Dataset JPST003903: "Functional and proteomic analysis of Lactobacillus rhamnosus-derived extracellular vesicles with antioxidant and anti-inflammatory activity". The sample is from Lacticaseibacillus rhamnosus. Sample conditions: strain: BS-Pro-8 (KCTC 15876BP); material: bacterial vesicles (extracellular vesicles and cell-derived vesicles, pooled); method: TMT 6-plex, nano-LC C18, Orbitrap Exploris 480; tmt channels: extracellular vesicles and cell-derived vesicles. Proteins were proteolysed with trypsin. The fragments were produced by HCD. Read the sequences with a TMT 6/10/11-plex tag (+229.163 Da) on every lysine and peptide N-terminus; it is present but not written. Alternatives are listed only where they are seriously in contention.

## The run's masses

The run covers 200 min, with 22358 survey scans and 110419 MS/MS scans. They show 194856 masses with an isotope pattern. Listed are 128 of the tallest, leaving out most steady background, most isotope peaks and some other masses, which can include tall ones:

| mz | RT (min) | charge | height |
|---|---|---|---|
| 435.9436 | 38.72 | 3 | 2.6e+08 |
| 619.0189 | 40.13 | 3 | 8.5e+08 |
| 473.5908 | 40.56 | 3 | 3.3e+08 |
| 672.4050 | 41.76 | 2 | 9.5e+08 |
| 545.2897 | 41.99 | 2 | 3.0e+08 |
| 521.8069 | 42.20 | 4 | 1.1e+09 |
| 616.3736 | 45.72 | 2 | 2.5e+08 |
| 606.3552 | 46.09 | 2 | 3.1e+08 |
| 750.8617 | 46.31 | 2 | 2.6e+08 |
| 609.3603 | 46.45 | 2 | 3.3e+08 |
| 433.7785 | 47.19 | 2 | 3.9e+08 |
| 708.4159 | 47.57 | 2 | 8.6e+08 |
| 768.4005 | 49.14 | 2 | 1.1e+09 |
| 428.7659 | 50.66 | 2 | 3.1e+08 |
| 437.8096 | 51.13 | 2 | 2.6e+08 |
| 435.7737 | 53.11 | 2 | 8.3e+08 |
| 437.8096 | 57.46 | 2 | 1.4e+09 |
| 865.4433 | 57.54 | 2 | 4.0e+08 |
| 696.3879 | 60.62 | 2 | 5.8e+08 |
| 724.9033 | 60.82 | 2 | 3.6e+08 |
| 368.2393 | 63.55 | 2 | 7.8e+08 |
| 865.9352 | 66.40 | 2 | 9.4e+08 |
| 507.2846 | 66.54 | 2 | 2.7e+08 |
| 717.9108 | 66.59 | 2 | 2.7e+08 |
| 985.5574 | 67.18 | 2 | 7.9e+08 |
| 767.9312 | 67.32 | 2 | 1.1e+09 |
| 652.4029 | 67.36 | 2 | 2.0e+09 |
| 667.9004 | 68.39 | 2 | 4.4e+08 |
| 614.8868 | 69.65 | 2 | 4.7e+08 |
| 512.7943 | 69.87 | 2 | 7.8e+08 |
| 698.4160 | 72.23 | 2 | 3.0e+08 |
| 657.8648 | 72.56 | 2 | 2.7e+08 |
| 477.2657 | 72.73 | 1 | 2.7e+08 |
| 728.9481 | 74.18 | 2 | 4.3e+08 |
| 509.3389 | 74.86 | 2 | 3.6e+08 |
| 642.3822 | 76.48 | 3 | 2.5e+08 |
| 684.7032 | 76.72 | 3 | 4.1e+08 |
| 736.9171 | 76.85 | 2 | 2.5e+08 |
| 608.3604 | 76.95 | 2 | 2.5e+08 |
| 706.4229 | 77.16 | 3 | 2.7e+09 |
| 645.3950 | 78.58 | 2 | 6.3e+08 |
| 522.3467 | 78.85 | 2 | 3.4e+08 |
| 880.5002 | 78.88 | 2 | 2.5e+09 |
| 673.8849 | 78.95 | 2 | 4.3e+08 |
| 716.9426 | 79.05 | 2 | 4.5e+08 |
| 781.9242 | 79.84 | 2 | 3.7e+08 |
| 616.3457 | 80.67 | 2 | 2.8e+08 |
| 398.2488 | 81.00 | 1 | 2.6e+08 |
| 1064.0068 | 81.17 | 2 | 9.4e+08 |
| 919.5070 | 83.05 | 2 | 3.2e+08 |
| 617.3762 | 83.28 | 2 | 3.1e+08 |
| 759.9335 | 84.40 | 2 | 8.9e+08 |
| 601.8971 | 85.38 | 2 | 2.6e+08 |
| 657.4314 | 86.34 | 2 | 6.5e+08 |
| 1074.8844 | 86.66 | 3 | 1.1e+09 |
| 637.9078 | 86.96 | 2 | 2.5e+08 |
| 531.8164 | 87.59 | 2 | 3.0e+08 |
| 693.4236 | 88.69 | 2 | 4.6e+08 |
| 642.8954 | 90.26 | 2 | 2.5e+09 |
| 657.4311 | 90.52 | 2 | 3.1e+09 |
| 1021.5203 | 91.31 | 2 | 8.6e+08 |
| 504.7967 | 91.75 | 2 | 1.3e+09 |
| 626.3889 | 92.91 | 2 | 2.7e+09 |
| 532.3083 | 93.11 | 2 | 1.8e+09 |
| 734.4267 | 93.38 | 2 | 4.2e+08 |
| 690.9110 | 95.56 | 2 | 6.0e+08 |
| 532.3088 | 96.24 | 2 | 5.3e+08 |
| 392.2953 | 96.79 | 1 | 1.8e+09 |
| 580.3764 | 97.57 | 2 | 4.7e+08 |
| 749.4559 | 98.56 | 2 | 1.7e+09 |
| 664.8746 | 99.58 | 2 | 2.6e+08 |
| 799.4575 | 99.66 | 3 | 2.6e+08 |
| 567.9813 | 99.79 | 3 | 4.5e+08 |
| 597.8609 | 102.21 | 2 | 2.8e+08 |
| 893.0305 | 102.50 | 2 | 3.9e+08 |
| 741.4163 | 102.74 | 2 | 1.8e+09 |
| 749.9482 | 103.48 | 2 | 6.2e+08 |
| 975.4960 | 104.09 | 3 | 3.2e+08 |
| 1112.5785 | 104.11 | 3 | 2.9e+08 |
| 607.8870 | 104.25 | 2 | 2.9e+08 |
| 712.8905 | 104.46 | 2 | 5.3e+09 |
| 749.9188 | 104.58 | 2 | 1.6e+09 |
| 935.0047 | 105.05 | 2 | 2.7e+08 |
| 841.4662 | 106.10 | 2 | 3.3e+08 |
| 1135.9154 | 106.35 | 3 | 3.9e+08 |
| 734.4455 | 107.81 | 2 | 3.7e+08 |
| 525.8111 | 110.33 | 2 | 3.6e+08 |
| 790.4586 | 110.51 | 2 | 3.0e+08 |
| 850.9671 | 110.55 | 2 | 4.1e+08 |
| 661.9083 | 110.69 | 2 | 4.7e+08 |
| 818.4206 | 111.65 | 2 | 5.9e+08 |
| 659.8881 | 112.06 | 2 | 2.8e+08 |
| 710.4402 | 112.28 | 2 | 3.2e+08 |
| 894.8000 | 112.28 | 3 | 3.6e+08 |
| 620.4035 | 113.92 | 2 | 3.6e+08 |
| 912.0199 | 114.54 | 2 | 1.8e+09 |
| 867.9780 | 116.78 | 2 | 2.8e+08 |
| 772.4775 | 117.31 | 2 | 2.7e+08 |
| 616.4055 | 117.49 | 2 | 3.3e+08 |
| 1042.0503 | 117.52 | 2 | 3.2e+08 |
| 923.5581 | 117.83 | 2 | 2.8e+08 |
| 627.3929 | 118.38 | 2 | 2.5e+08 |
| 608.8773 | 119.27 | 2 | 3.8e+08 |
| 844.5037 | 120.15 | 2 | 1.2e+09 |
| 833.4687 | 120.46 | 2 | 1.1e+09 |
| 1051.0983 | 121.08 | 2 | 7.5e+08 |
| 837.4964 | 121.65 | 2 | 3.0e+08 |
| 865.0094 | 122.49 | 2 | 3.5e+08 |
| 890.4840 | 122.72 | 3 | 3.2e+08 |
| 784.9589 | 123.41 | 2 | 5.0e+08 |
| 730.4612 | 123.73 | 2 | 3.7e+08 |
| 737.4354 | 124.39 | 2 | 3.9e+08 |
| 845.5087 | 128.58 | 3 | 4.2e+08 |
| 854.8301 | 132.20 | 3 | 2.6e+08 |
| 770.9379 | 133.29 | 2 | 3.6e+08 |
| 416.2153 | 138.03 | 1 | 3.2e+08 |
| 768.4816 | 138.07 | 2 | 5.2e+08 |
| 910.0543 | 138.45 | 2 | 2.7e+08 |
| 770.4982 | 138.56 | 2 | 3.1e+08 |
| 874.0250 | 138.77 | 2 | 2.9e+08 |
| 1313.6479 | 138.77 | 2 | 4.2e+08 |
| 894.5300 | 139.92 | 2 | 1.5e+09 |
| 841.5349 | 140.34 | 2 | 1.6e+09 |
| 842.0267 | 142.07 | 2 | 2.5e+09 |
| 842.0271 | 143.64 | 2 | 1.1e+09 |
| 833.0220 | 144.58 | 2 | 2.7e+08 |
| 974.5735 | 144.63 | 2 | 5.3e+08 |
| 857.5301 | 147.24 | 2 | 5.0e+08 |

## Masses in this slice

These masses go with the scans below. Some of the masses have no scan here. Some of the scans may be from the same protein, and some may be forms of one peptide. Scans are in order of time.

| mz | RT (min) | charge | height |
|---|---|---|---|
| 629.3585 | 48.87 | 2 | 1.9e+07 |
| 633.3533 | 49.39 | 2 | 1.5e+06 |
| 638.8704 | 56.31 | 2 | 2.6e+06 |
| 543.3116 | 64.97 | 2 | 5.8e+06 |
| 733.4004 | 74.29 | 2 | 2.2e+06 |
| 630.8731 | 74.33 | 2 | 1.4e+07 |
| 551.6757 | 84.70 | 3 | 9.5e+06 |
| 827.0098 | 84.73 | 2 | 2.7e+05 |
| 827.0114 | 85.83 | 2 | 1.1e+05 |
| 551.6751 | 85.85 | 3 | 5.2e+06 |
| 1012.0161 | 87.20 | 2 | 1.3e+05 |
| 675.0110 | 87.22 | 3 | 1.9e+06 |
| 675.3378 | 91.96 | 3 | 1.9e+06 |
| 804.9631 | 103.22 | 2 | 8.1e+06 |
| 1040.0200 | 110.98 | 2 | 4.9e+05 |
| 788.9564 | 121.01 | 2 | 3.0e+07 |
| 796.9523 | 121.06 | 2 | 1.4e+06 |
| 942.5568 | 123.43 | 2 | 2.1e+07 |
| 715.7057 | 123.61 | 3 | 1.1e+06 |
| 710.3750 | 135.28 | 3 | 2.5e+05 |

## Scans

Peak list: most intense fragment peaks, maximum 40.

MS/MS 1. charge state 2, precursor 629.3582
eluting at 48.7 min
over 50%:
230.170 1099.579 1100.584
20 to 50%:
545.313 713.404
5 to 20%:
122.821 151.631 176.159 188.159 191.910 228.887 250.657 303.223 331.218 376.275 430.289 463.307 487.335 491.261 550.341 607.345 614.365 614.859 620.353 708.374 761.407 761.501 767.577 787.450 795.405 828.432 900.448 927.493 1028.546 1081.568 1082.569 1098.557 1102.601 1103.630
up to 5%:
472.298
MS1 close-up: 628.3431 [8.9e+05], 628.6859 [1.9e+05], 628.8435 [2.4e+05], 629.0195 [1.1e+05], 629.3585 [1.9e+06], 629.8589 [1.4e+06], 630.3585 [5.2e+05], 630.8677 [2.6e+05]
Ion assignments: 376.275 is y(1) +K; 463.307 is y(2) +S; 550.341 is y(3) +S; 713.404 is y(4) +Y; 828.432 is y(5) +D; 927.493 is y(6) +V; 331.218 is b(1) +T; 430.289 is b(2) +V; 545.313 is b(3) +D; 708.374 is b(4) +Y; 795.405 is b(5) +S; 303.223 is a(1); 620.353 is precursor-H2O++; 230.170 is cleaved tag
ID: TVDYSSK
Confidence in the match: very high
Next best: n/a
Protein: Probable phosphoketolase (E6L36_13920, A0A508YKR8)

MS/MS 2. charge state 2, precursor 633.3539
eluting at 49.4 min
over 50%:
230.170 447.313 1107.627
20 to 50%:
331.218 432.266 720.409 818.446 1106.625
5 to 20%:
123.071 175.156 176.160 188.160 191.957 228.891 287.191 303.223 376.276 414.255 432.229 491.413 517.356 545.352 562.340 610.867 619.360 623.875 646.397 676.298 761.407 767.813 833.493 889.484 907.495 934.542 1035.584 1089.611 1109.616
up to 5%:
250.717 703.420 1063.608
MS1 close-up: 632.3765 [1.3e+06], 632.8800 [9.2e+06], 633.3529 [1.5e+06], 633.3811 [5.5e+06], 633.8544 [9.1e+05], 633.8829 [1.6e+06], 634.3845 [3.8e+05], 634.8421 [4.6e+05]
Ion assignments: 376.276 is y(1) +K; 432.229 is b(2) +SD; 676.298 is b(4) +ED; 230.170 is cleaved tag
ID: SDEDLTK
Confidence in the match: high
Next best: n/a
Protein: Probable phosphoketolase (E6L36_13920, A0A508YKR8)
Further peaks fit a co-eluting peptide: TTITGDAK, 2+, precursor 632.88. Ions: 432.266 is b(2); 447.313 is y(2); 545.352 is b(3); 562.340 is y(3); 619.360 is y(4); 646.397 is b(4); 703.420 is b(5); 720.409 is y(5); 818.446 is b(6); 833.493 is y(6); 889.484 is b(7); 934.542 is y(7)

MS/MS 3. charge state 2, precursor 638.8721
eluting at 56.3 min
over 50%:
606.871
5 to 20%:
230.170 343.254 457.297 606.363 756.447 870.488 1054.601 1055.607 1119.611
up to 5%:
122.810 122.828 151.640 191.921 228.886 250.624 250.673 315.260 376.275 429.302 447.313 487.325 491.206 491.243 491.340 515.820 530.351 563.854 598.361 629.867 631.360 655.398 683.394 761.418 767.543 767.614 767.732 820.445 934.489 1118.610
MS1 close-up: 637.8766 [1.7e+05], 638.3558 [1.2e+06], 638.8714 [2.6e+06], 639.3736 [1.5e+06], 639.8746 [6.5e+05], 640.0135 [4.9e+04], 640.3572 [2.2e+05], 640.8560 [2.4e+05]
Ion assignments: 376.275 is y(1) +K; 447.313 is y(2) +A; 820.445 is y(5) +PEM[Oxidation]; 934.489 is y(6) +N; 343.254 is b(1) +L; 457.297 is b(2) +N; 683.394 is b(4) +PE; 530.351 is y(3)-CH4SO; 756.447 is y(5)-CH4SO; 870.488 is y(6)-CH4SO; 315.260 is a(1); 429.302 is a(2); 655.398 is a(4); 606.871 is precursor-CH4SO++; 629.867 is precursor-H2O++; 230.170 is cleaved tag
ID: LNPEM[Oxidation]AK
Confidence in the match: very high
Next best: n/a
Protein: Probable phosphoketolase (E6L36_13920, A0A508YKR8)

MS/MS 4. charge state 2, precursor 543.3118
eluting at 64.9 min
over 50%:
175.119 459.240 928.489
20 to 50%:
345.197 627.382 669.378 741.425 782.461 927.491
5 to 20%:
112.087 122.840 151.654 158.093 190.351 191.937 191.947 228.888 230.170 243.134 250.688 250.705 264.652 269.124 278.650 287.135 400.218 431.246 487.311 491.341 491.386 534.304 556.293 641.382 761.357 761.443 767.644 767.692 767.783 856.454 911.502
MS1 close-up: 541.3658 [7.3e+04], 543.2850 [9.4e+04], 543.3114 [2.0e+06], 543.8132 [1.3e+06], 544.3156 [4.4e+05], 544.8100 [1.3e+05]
Ion assignments: 175.119 is y(1) +R; 627.382 is y(5); 741.425 is y(6) +N; 345.197 is b(1) +D; 459.240 is b(2) +N; 556.293 is b(3) +P; 669.378 is b(4) +L; 782.461 is b(5) +L; 911.502 is b(6) +E; 158.093 is y(1)-NH3; 287.135 is y(2)-NH3; 400.218 is y(3)-NH3; 431.246 is a(2); 641.382 is a(4); 534.304 is precursor-H2O++; 243.134 is internal-LE; 112.087 is imm. R-NH3; 230.170 is cleaved tag
ID: DNPLLER
Confidence in the match: very high
Next best: n/a
Protein: Probable phosphoketolase (E6L36_13920, A0A508YKR8)

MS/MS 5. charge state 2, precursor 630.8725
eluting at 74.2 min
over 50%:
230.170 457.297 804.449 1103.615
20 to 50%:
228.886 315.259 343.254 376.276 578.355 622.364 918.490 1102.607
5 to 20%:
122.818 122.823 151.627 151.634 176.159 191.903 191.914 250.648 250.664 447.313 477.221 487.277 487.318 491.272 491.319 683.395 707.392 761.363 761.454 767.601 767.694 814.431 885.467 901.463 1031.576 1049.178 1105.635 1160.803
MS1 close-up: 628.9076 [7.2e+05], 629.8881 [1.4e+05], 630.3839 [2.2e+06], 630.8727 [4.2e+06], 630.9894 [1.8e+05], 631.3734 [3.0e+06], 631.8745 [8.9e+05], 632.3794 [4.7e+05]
Relative to scan 3, the neutral mass is about 16.00 Da lighter. The peaks in common include scan 3's b(1), b(2), b(4), y(1) and y(2). Shifted by that mass: scan 3's y(5) to 804.449, y(6) to 918.490.
Ion assignments: 376.276 is y(1) +K; 447.313 is y(2) +A; 578.355 is y(3) +M; 707.392 is y(4) +E; 804.449 is y(5) +P; 918.490 is y(6) +N; 343.254 is b(1) +L; 457.297 is b(2) +N; 683.395 is b(4) +PE; 814.431 is b(5) +M; 885.467 is b(6) +A; 901.463 is y(6)-NH3; 315.259 is a(1); 622.364 is precursor-NH3++; 230.170 is cleaved tag
ID: LNPEMAK
Confidence in the match: very high
Next best: n/a
Protein: Probable phosphoketolase (E6L36_13920, A0A508YKR8)

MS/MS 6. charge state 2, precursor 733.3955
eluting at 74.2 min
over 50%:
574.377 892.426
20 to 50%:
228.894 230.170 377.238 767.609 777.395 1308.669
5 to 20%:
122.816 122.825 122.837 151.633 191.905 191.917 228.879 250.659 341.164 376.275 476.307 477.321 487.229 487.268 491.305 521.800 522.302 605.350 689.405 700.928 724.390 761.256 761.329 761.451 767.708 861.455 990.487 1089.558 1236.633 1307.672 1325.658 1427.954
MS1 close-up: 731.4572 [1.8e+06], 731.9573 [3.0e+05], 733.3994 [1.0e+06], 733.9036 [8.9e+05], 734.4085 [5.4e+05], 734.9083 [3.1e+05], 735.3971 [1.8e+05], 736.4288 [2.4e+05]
Ion assignments: 376.275 is y(1) +K; 477.321 is y(2) +T; 574.377 is y(3) +P; 689.405 is y(4) +D; 861.455 is y(6) +GD; 990.487 is y(7) +E; 1089.558 is y(8) +V; 377.238 is b(1) +F; 476.307 is b(2) +V; 605.350 is b(3) +E; 777.395 is b(5) +GD; 892.426 is b(6) +D; 487.229 is y(7)-NH3++; 724.390 is precursor-H2O++; 230.170 is cleaved tag
ID: FVEGDDPTK
Confidence in the match: high
Next best: n/a
Protein: Probable phosphoketolase (E6L36_13920, A0A508YKR8)

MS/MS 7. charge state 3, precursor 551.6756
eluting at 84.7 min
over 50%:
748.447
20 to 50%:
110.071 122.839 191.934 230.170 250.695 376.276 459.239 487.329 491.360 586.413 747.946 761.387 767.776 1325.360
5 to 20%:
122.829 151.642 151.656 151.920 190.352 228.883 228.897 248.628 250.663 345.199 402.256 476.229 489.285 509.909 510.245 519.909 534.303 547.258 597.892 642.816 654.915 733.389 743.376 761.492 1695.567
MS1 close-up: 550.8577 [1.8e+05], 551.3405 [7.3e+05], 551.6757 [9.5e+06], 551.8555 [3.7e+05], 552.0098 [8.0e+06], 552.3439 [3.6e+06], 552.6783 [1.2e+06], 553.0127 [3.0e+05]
Ion assignments: 376.276 is y(1) +K; 586.413 is y(3) +PL; 597.892 is y(8)++; 654.915 is y(9)++ +N; 345.199 is b(1) +D; 459.239 is b(2) +N; 534.303 is b(7)++; 230.170 is cleaved tag
ID: DNPLLERPLK
Confidence in the match: high
Next best: n/a
Protein: Probable phosphoketolase (E6L36_13920, A0A508YKR8)

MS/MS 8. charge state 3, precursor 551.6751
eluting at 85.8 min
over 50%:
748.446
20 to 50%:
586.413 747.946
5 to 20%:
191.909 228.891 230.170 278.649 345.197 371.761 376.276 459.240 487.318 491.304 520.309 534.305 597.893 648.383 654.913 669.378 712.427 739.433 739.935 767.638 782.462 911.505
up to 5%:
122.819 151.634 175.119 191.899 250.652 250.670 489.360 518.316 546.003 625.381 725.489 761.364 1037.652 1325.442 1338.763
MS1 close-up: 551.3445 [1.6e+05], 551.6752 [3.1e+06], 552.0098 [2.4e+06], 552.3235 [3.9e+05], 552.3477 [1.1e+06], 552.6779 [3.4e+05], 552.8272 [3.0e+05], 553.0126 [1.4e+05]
Same precursor as scan 7. Recurring here: scan 7's b(1), b(2), b(7)++, y(1), y(3), y(8)++ and y(9)++.
Ion assignments: 376.276 is y(1) +K; 489.360 is y(2) +L; 586.413 is y(3) +P; 371.761 is y(4)++ +R; 597.893 is y(8)++; 654.913 is y(9)++ +N; 345.197 is b(1) +D; 459.240 is b(2) +N; 669.378 is b(4) +PL; 782.462 is b(5) +L; 911.505 is b(6) +E; 534.305 is b(7)++ +R; 725.489 is y(4)-NH3; 546.003 is precursor-NH3+++; 230.170 is cleaved tag
ID: DNPLLERPLK
Confidence in the match: very high
Next best: n/a
Protein: Probable phosphoketolase (E6L36_13920, A0A508YKR8)

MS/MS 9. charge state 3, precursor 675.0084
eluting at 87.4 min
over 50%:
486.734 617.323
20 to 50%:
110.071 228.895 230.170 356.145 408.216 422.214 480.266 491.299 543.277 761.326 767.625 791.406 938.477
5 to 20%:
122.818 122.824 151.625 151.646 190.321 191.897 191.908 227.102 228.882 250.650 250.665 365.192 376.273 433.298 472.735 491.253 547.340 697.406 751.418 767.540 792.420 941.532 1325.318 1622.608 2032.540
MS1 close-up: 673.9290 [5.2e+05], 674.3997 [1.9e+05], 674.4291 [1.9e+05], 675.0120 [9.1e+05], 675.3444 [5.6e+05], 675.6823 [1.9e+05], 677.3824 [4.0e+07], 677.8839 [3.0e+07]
Ion assignments: 376.273 is y(1) +K; 433.298 is y(2) +G; 547.340 is y(3) +N; 791.406 is y(5) +DE; 938.477 is y(6) +F; 480.266 is b(2) +SY; 617.323 is b(3) +H; 422.214 is b(5)++ +PE; 486.734 is b(6)++ +E; 543.277 is b(7)++ +L; 227.102 is internal-PE; 356.145 is internal-PEE; 110.071 is imm. H; 230.170 is cleaved tag
ID: SYHPEELFDENGK
Confidence in the match: very high
Next best: n/a
Protein: Probable phosphoketolase (E6L36_13920, A0A508YKR8)

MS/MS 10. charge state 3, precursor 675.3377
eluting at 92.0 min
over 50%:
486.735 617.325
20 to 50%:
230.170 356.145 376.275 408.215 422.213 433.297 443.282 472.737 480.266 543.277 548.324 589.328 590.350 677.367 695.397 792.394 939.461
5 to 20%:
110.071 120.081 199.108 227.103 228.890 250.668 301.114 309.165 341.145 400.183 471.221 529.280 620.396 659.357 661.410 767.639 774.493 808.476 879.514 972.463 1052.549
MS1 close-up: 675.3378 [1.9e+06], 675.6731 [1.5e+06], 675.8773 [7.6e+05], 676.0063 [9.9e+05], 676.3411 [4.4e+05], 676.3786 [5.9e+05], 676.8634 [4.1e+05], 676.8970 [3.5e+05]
Relative to scan 9, the neutral mass is about 0.99 Da heavier. Shared peaks include scan 9's b(2), b(3), b(5)++, b(6)++, b(7)++, y(1) and y(2). Moved by the same mass: that scan's y(3) to 548.324, y(5) to 792.394, y(6) to 939.461.
Ion assignments: 376.275 is y(1) +K; 433.297 is y(2) +G; 548.324 is y(3) +N[Deamidated]; 677.367 is y(4) +E; 792.394 is y(5) +D; 939.461 is y(6) +F; 1052.549 is y(7) +L; 480.266 is b(2) +SY; 617.325 is b(3) +H; 309.165 is b(3)++; 422.213 is b(5)++ +PE; 972.463 is b(6) +E; 486.735 is b(6)++; 543.277 is b(7)++ +L; 659.357 is y(4)-H2O; 589.328 is a(3); 199.108 is internal-PE-CO; 227.103 is internal-PE; 356.145 is internal-PEE; 110.071 is imm. H; 120.081 is imm. F; 230.170 is cleaved tag
ID: SYHPEELFDEN[Deamidated]GK
Confidence in the match: very high
Next best: n/a
Protein: Probable phosphoketolase (E6L36_13920, A0A508YKR8)

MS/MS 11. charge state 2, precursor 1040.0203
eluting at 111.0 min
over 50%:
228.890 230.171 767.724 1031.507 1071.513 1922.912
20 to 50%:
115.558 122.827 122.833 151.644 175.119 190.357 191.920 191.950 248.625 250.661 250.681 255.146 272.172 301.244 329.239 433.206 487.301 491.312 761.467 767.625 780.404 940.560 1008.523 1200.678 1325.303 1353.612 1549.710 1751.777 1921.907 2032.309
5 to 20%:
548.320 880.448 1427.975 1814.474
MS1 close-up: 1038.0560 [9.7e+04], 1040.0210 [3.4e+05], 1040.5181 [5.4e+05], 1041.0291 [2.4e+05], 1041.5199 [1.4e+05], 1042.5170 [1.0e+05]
Ion assignments: 175.119 is y(1) +R; 272.172 is y(2) +P; 548.320 is y(4) +IY; 1071.513 is y(9); 1549.710 is y(13); 329.239 is b(1) +V; 780.404 is b(5); 1008.523 is b(7) +LD; 255.146 is y(2)-NH3; 301.244 is a(1); 1031.507 is precursor-NH3++; 230.171 is cleaved tag
ID: VSNSYLDGSYSEIYPR
Confidence in the match: high
Next best: n/a
Protein: Probable phosphoketolase (E6L36_13920, A0A508YKR8)

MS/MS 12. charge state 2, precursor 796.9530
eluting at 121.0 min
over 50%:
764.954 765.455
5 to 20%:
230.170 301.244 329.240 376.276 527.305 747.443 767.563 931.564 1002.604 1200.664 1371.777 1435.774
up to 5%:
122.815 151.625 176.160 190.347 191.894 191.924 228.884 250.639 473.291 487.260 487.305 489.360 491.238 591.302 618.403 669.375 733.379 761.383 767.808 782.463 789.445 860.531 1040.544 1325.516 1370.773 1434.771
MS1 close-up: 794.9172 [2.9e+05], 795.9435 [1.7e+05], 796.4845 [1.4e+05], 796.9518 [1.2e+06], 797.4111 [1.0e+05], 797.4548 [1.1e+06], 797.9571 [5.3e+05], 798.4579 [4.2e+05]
Ion assignments: 376.276 is y(1) +K; 489.360 is y(2) +I; 618.403 is y(3) +E; 747.443 is y(4) +E; 860.531 is y(5) +I; 931.564 is y(6) +A; 1002.604 is y(7) +A; 329.240 is b(1) +V; 591.302 is b(3) +M[Oxidation]D; 733.379 is b(5) +AA; 1200.664 is y(9)-CH4SO; 527.305 is b(3)-CH4SO; 669.375 is b(5)-CH4SO; 782.463 is b(6)-CH4SO; 1040.544 is b(8)-CH4SO; 301.244 is a(1); 764.954 is precursor-CH4SO++; 230.170 is cleaved tag; 765.455 is precursor-CH4SO++ isotope
ID: VM[Oxidation]DAAIEEIK
Confidence in the match: very high
Next best: n/a
Protein: Probable phosphoketolase (E6L36_13920, A0A508YKR8)

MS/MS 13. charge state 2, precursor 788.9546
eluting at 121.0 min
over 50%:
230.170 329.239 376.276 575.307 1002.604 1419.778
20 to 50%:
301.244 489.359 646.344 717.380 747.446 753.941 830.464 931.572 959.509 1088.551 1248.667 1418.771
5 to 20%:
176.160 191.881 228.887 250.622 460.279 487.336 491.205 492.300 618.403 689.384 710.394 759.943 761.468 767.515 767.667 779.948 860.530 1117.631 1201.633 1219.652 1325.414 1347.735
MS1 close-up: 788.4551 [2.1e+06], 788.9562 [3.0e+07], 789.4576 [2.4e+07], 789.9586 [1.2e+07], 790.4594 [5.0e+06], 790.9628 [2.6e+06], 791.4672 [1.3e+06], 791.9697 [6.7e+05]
Against scan 12, this peptide measures about 16.00 Da lighter. Shared peaks include that scan's b(1), y(1), y(2), y(3), y(4), y(5), y(6) and y(7). Moved by the same mass: scan 12's b(3) to 575.307, b(5) to 717.380.
Ion assignments: 376.276 is y(1) +K; 489.359 is y(2) +I; 618.403 is y(3) +E; 747.446 is y(4) +E; 860.530 is y(5) +I; 931.572 is y(6) +A; 1002.604 is y(7) +A; 1117.631 is y(8) +D; 1248.667 is y(9) +M; 329.239 is b(1) +V; 460.279 is b(2) +M; 575.307 is b(3) +D; 646.344 is b(4) +A; 717.380 is b(5) +A; 830.464 is b(6) +I; 959.509 is b(7) +E; 1088.551 is b(8) +E; 1201.633 is b(9) +I; 301.244 is a(1); 689.384 is a(5); 779.948 is precursor-H2O++; 230.170 is cleaved tag
ID: VMDAAIEEIK
Confidence in the match: very high
Next best: n/a
Protein: Probable phosphoketolase (E6L36_13920, A0A508YKR8)

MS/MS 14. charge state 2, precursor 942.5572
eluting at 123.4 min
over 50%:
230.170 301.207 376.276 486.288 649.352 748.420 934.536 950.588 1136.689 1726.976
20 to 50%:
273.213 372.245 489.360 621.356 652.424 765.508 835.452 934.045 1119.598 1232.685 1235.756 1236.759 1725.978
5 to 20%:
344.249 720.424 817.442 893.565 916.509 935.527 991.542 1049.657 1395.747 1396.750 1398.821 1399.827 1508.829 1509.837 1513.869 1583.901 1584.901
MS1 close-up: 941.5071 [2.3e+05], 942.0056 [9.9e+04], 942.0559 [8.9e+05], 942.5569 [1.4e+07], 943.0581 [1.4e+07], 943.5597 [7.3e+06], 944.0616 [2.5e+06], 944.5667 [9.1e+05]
Ion assignments: 376.276 is y(1) +K; 489.360 is y(2) +L; 652.424 is y(3) +Y; 765.508 is y(4) +L; 893.565 is y(5) +Q; 950.588 is y(6) +G; 1049.657 is y(7) +V; 1136.689 is y(8) +S; 1235.756 is y(9) +V; 1398.821 is y(10) +Y; 1583.901 is y(12) +AN; 301.207 is b(1) +A; 372.245 is b(2) +A; 486.288 is b(3) +N; 649.352 is b(4) +Y; 748.420 is b(5) +V; 835.452 is b(6) +S; 991.542 is b(8) +VG; 1119.598 is b(9) +Q; 1232.685 is b(10) +L; 1395.747 is b(11) +Y; 1508.829 is b(12) +L; 817.442 is b(6)-H2O; 916.509 is b(7)-H2O; 273.213 is a(1); 344.249 is a(2); 621.356 is a(4); 720.424 is a(5); 934.045 is precursor-NH3++; 230.170 is cleaved tag; 1236.759 is y(9) isotope; 1396.750 is b(11) isotope; 1399.827 is y(10) isotope; 1509.837 is b(12) isotope; 1584.901 is y(12) isotope
ID: AANYVSVGQLYLK
Confidence in the match: very high
Next best: n/a
Protein: Probable phosphoketolase (E6L36_13920, A0A508YKR8)

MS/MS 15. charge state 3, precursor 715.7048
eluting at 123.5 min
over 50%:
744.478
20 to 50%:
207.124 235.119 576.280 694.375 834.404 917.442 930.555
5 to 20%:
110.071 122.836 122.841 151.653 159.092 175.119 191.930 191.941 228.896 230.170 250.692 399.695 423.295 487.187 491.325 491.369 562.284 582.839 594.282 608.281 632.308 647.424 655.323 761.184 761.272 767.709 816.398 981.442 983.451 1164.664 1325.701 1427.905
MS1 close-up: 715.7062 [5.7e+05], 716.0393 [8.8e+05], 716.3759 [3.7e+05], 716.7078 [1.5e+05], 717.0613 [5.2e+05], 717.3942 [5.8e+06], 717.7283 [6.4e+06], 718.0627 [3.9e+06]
Ion assignments: 175.119 is y(1) +R; 647.424 is y(5); 744.478 is y(6) +P; 930.555 is y(7) +W; 1164.664 is y(9) +PH; 582.839 is y(9)++; 632.308 is b(4); 834.404 is b(6) +TT; 981.442 is b(7) +M[Oxidation]; 608.281 is b(9)++ +PH; 816.398 is b(6)-H2O; 917.442 is b(7)-CH4SO; 694.375 is precursor-CH4SO+++; 207.124 is internal-PH-CO; 235.119 is internal-PH; 423.295 is internal-PVII; 110.071 is imm. H; 159.092 is imm. W; 230.170 is cleaved tag
ID: ETGDTTM[Oxidation]PHWPVIIFR
Confidence in the match: high
Next best: n/a
Protein: Probable phosphoketolase (E6L36_13920, A0A508YKR8)

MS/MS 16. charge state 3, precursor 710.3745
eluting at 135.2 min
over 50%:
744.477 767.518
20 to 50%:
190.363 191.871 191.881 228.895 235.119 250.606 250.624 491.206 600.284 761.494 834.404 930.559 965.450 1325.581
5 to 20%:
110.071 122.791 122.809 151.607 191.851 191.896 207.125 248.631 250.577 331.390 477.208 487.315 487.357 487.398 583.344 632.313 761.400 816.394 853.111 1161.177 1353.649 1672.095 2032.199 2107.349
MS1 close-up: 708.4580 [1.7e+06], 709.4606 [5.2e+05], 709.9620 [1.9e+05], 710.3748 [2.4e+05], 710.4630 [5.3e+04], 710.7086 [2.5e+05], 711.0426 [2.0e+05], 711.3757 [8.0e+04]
Relative to scan 15, this peptide measures about 15.99 Da lighter. Shared peaks include scan 15's b(4), b(6), y(6) and y(7). Moved by the same mass, divided by the ion's charge: that scan's b(7) to 965.450, b(9)++ to 600.284.
Ion assignments: 744.477 is y(6); 930.559 is y(7) +W; 632.313 is b(4); 834.404 is b(6) +TT; 965.450 is b(7) +M; 600.284 is b(9)++ +PH; 816.394 is b(6)-H2O; 110.071 is imm. H
ID: ETGDTTMPHWPVIIFR
Confidence in the match: high
Next best: n/a
Protein: Probable phosphoketolase (E6L36_13920, A0A508YKR8)

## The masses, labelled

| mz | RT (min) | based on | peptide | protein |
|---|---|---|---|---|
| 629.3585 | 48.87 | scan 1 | TVDYSSK | Probable phosphoketolase (A0A508YKR8) |
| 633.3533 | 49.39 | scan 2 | SDEDLTK | Probable phosphoketolase (A0A508YKR8) |
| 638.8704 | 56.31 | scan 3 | LNPEM[Oxidation]AK | Probable phosphoketolase (A0A508YKR8) |
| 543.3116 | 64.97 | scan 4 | DNPLLER | Probable phosphoketolase (A0A508YKR8) |
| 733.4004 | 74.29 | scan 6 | FVEGDDPTK | Probable phosphoketolase (A0A508YKR8) |
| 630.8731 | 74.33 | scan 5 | LNPEMAK | Probable phosphoketolase (A0A508YKR8) |
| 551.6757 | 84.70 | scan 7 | DNPLLERPLK | Probable phosphoketolase (A0A508YKR8) |
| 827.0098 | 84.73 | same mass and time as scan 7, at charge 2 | DNPLLERPLK | Probable phosphoketolase (A0A508YKR8) |
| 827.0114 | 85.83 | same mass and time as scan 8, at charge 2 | DNPLLERPLK | Probable phosphoketolase (A0A508YKR8) |
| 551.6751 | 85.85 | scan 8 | DNPLLERPLK | Probable phosphoketolase (A0A508YKR8) |
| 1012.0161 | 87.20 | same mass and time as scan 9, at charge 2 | SYHPEELFDENGK | Probable phosphoketolase (A0A508YKR8) |
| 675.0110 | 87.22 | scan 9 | SYHPEELFDENGK | Probable phosphoketolase (A0A508YKR8) |
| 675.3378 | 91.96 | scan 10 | SYHPEELFDEN[Deamidated]GK | Probable phosphoketolase (A0A508YKR8) |
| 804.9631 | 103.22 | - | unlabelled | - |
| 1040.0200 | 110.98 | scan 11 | VSNSYLDGSYSEIYPR | Probable phosphoketolase (A0A508YKR8) |
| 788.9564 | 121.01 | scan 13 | VMDAAIEEIK | Probable phosphoketolase (A0A508YKR8) |
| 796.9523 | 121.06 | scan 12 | VM[Oxidation]DAAIEEIK | Probable phosphoketolase (A0A508YKR8) |
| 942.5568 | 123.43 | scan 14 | AANYVSVGQLYLK | Probable phosphoketolase (A0A508YKR8) |
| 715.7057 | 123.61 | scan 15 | ETGDTTM[Oxidation]PHWPVIIFR | Probable phosphoketolase (A0A508YKR8) |
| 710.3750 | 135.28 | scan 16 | ETGDTTMPHWPVIIFR | Probable phosphoketolase (A0A508YKR8) |

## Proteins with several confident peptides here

- Scans 1, 2, 3, 4, 5, 6, 7, 8, 9, 10, 11, 12, 13, 14, 15 and 16: 11 peptides of Probable phosphoketolase (E6L36_13920, A0A508YKR8). These scans cover residues 7-13, 25-47, 97-112, 223-229, 240-265, 273-288 and 334-346 of its 793 residues.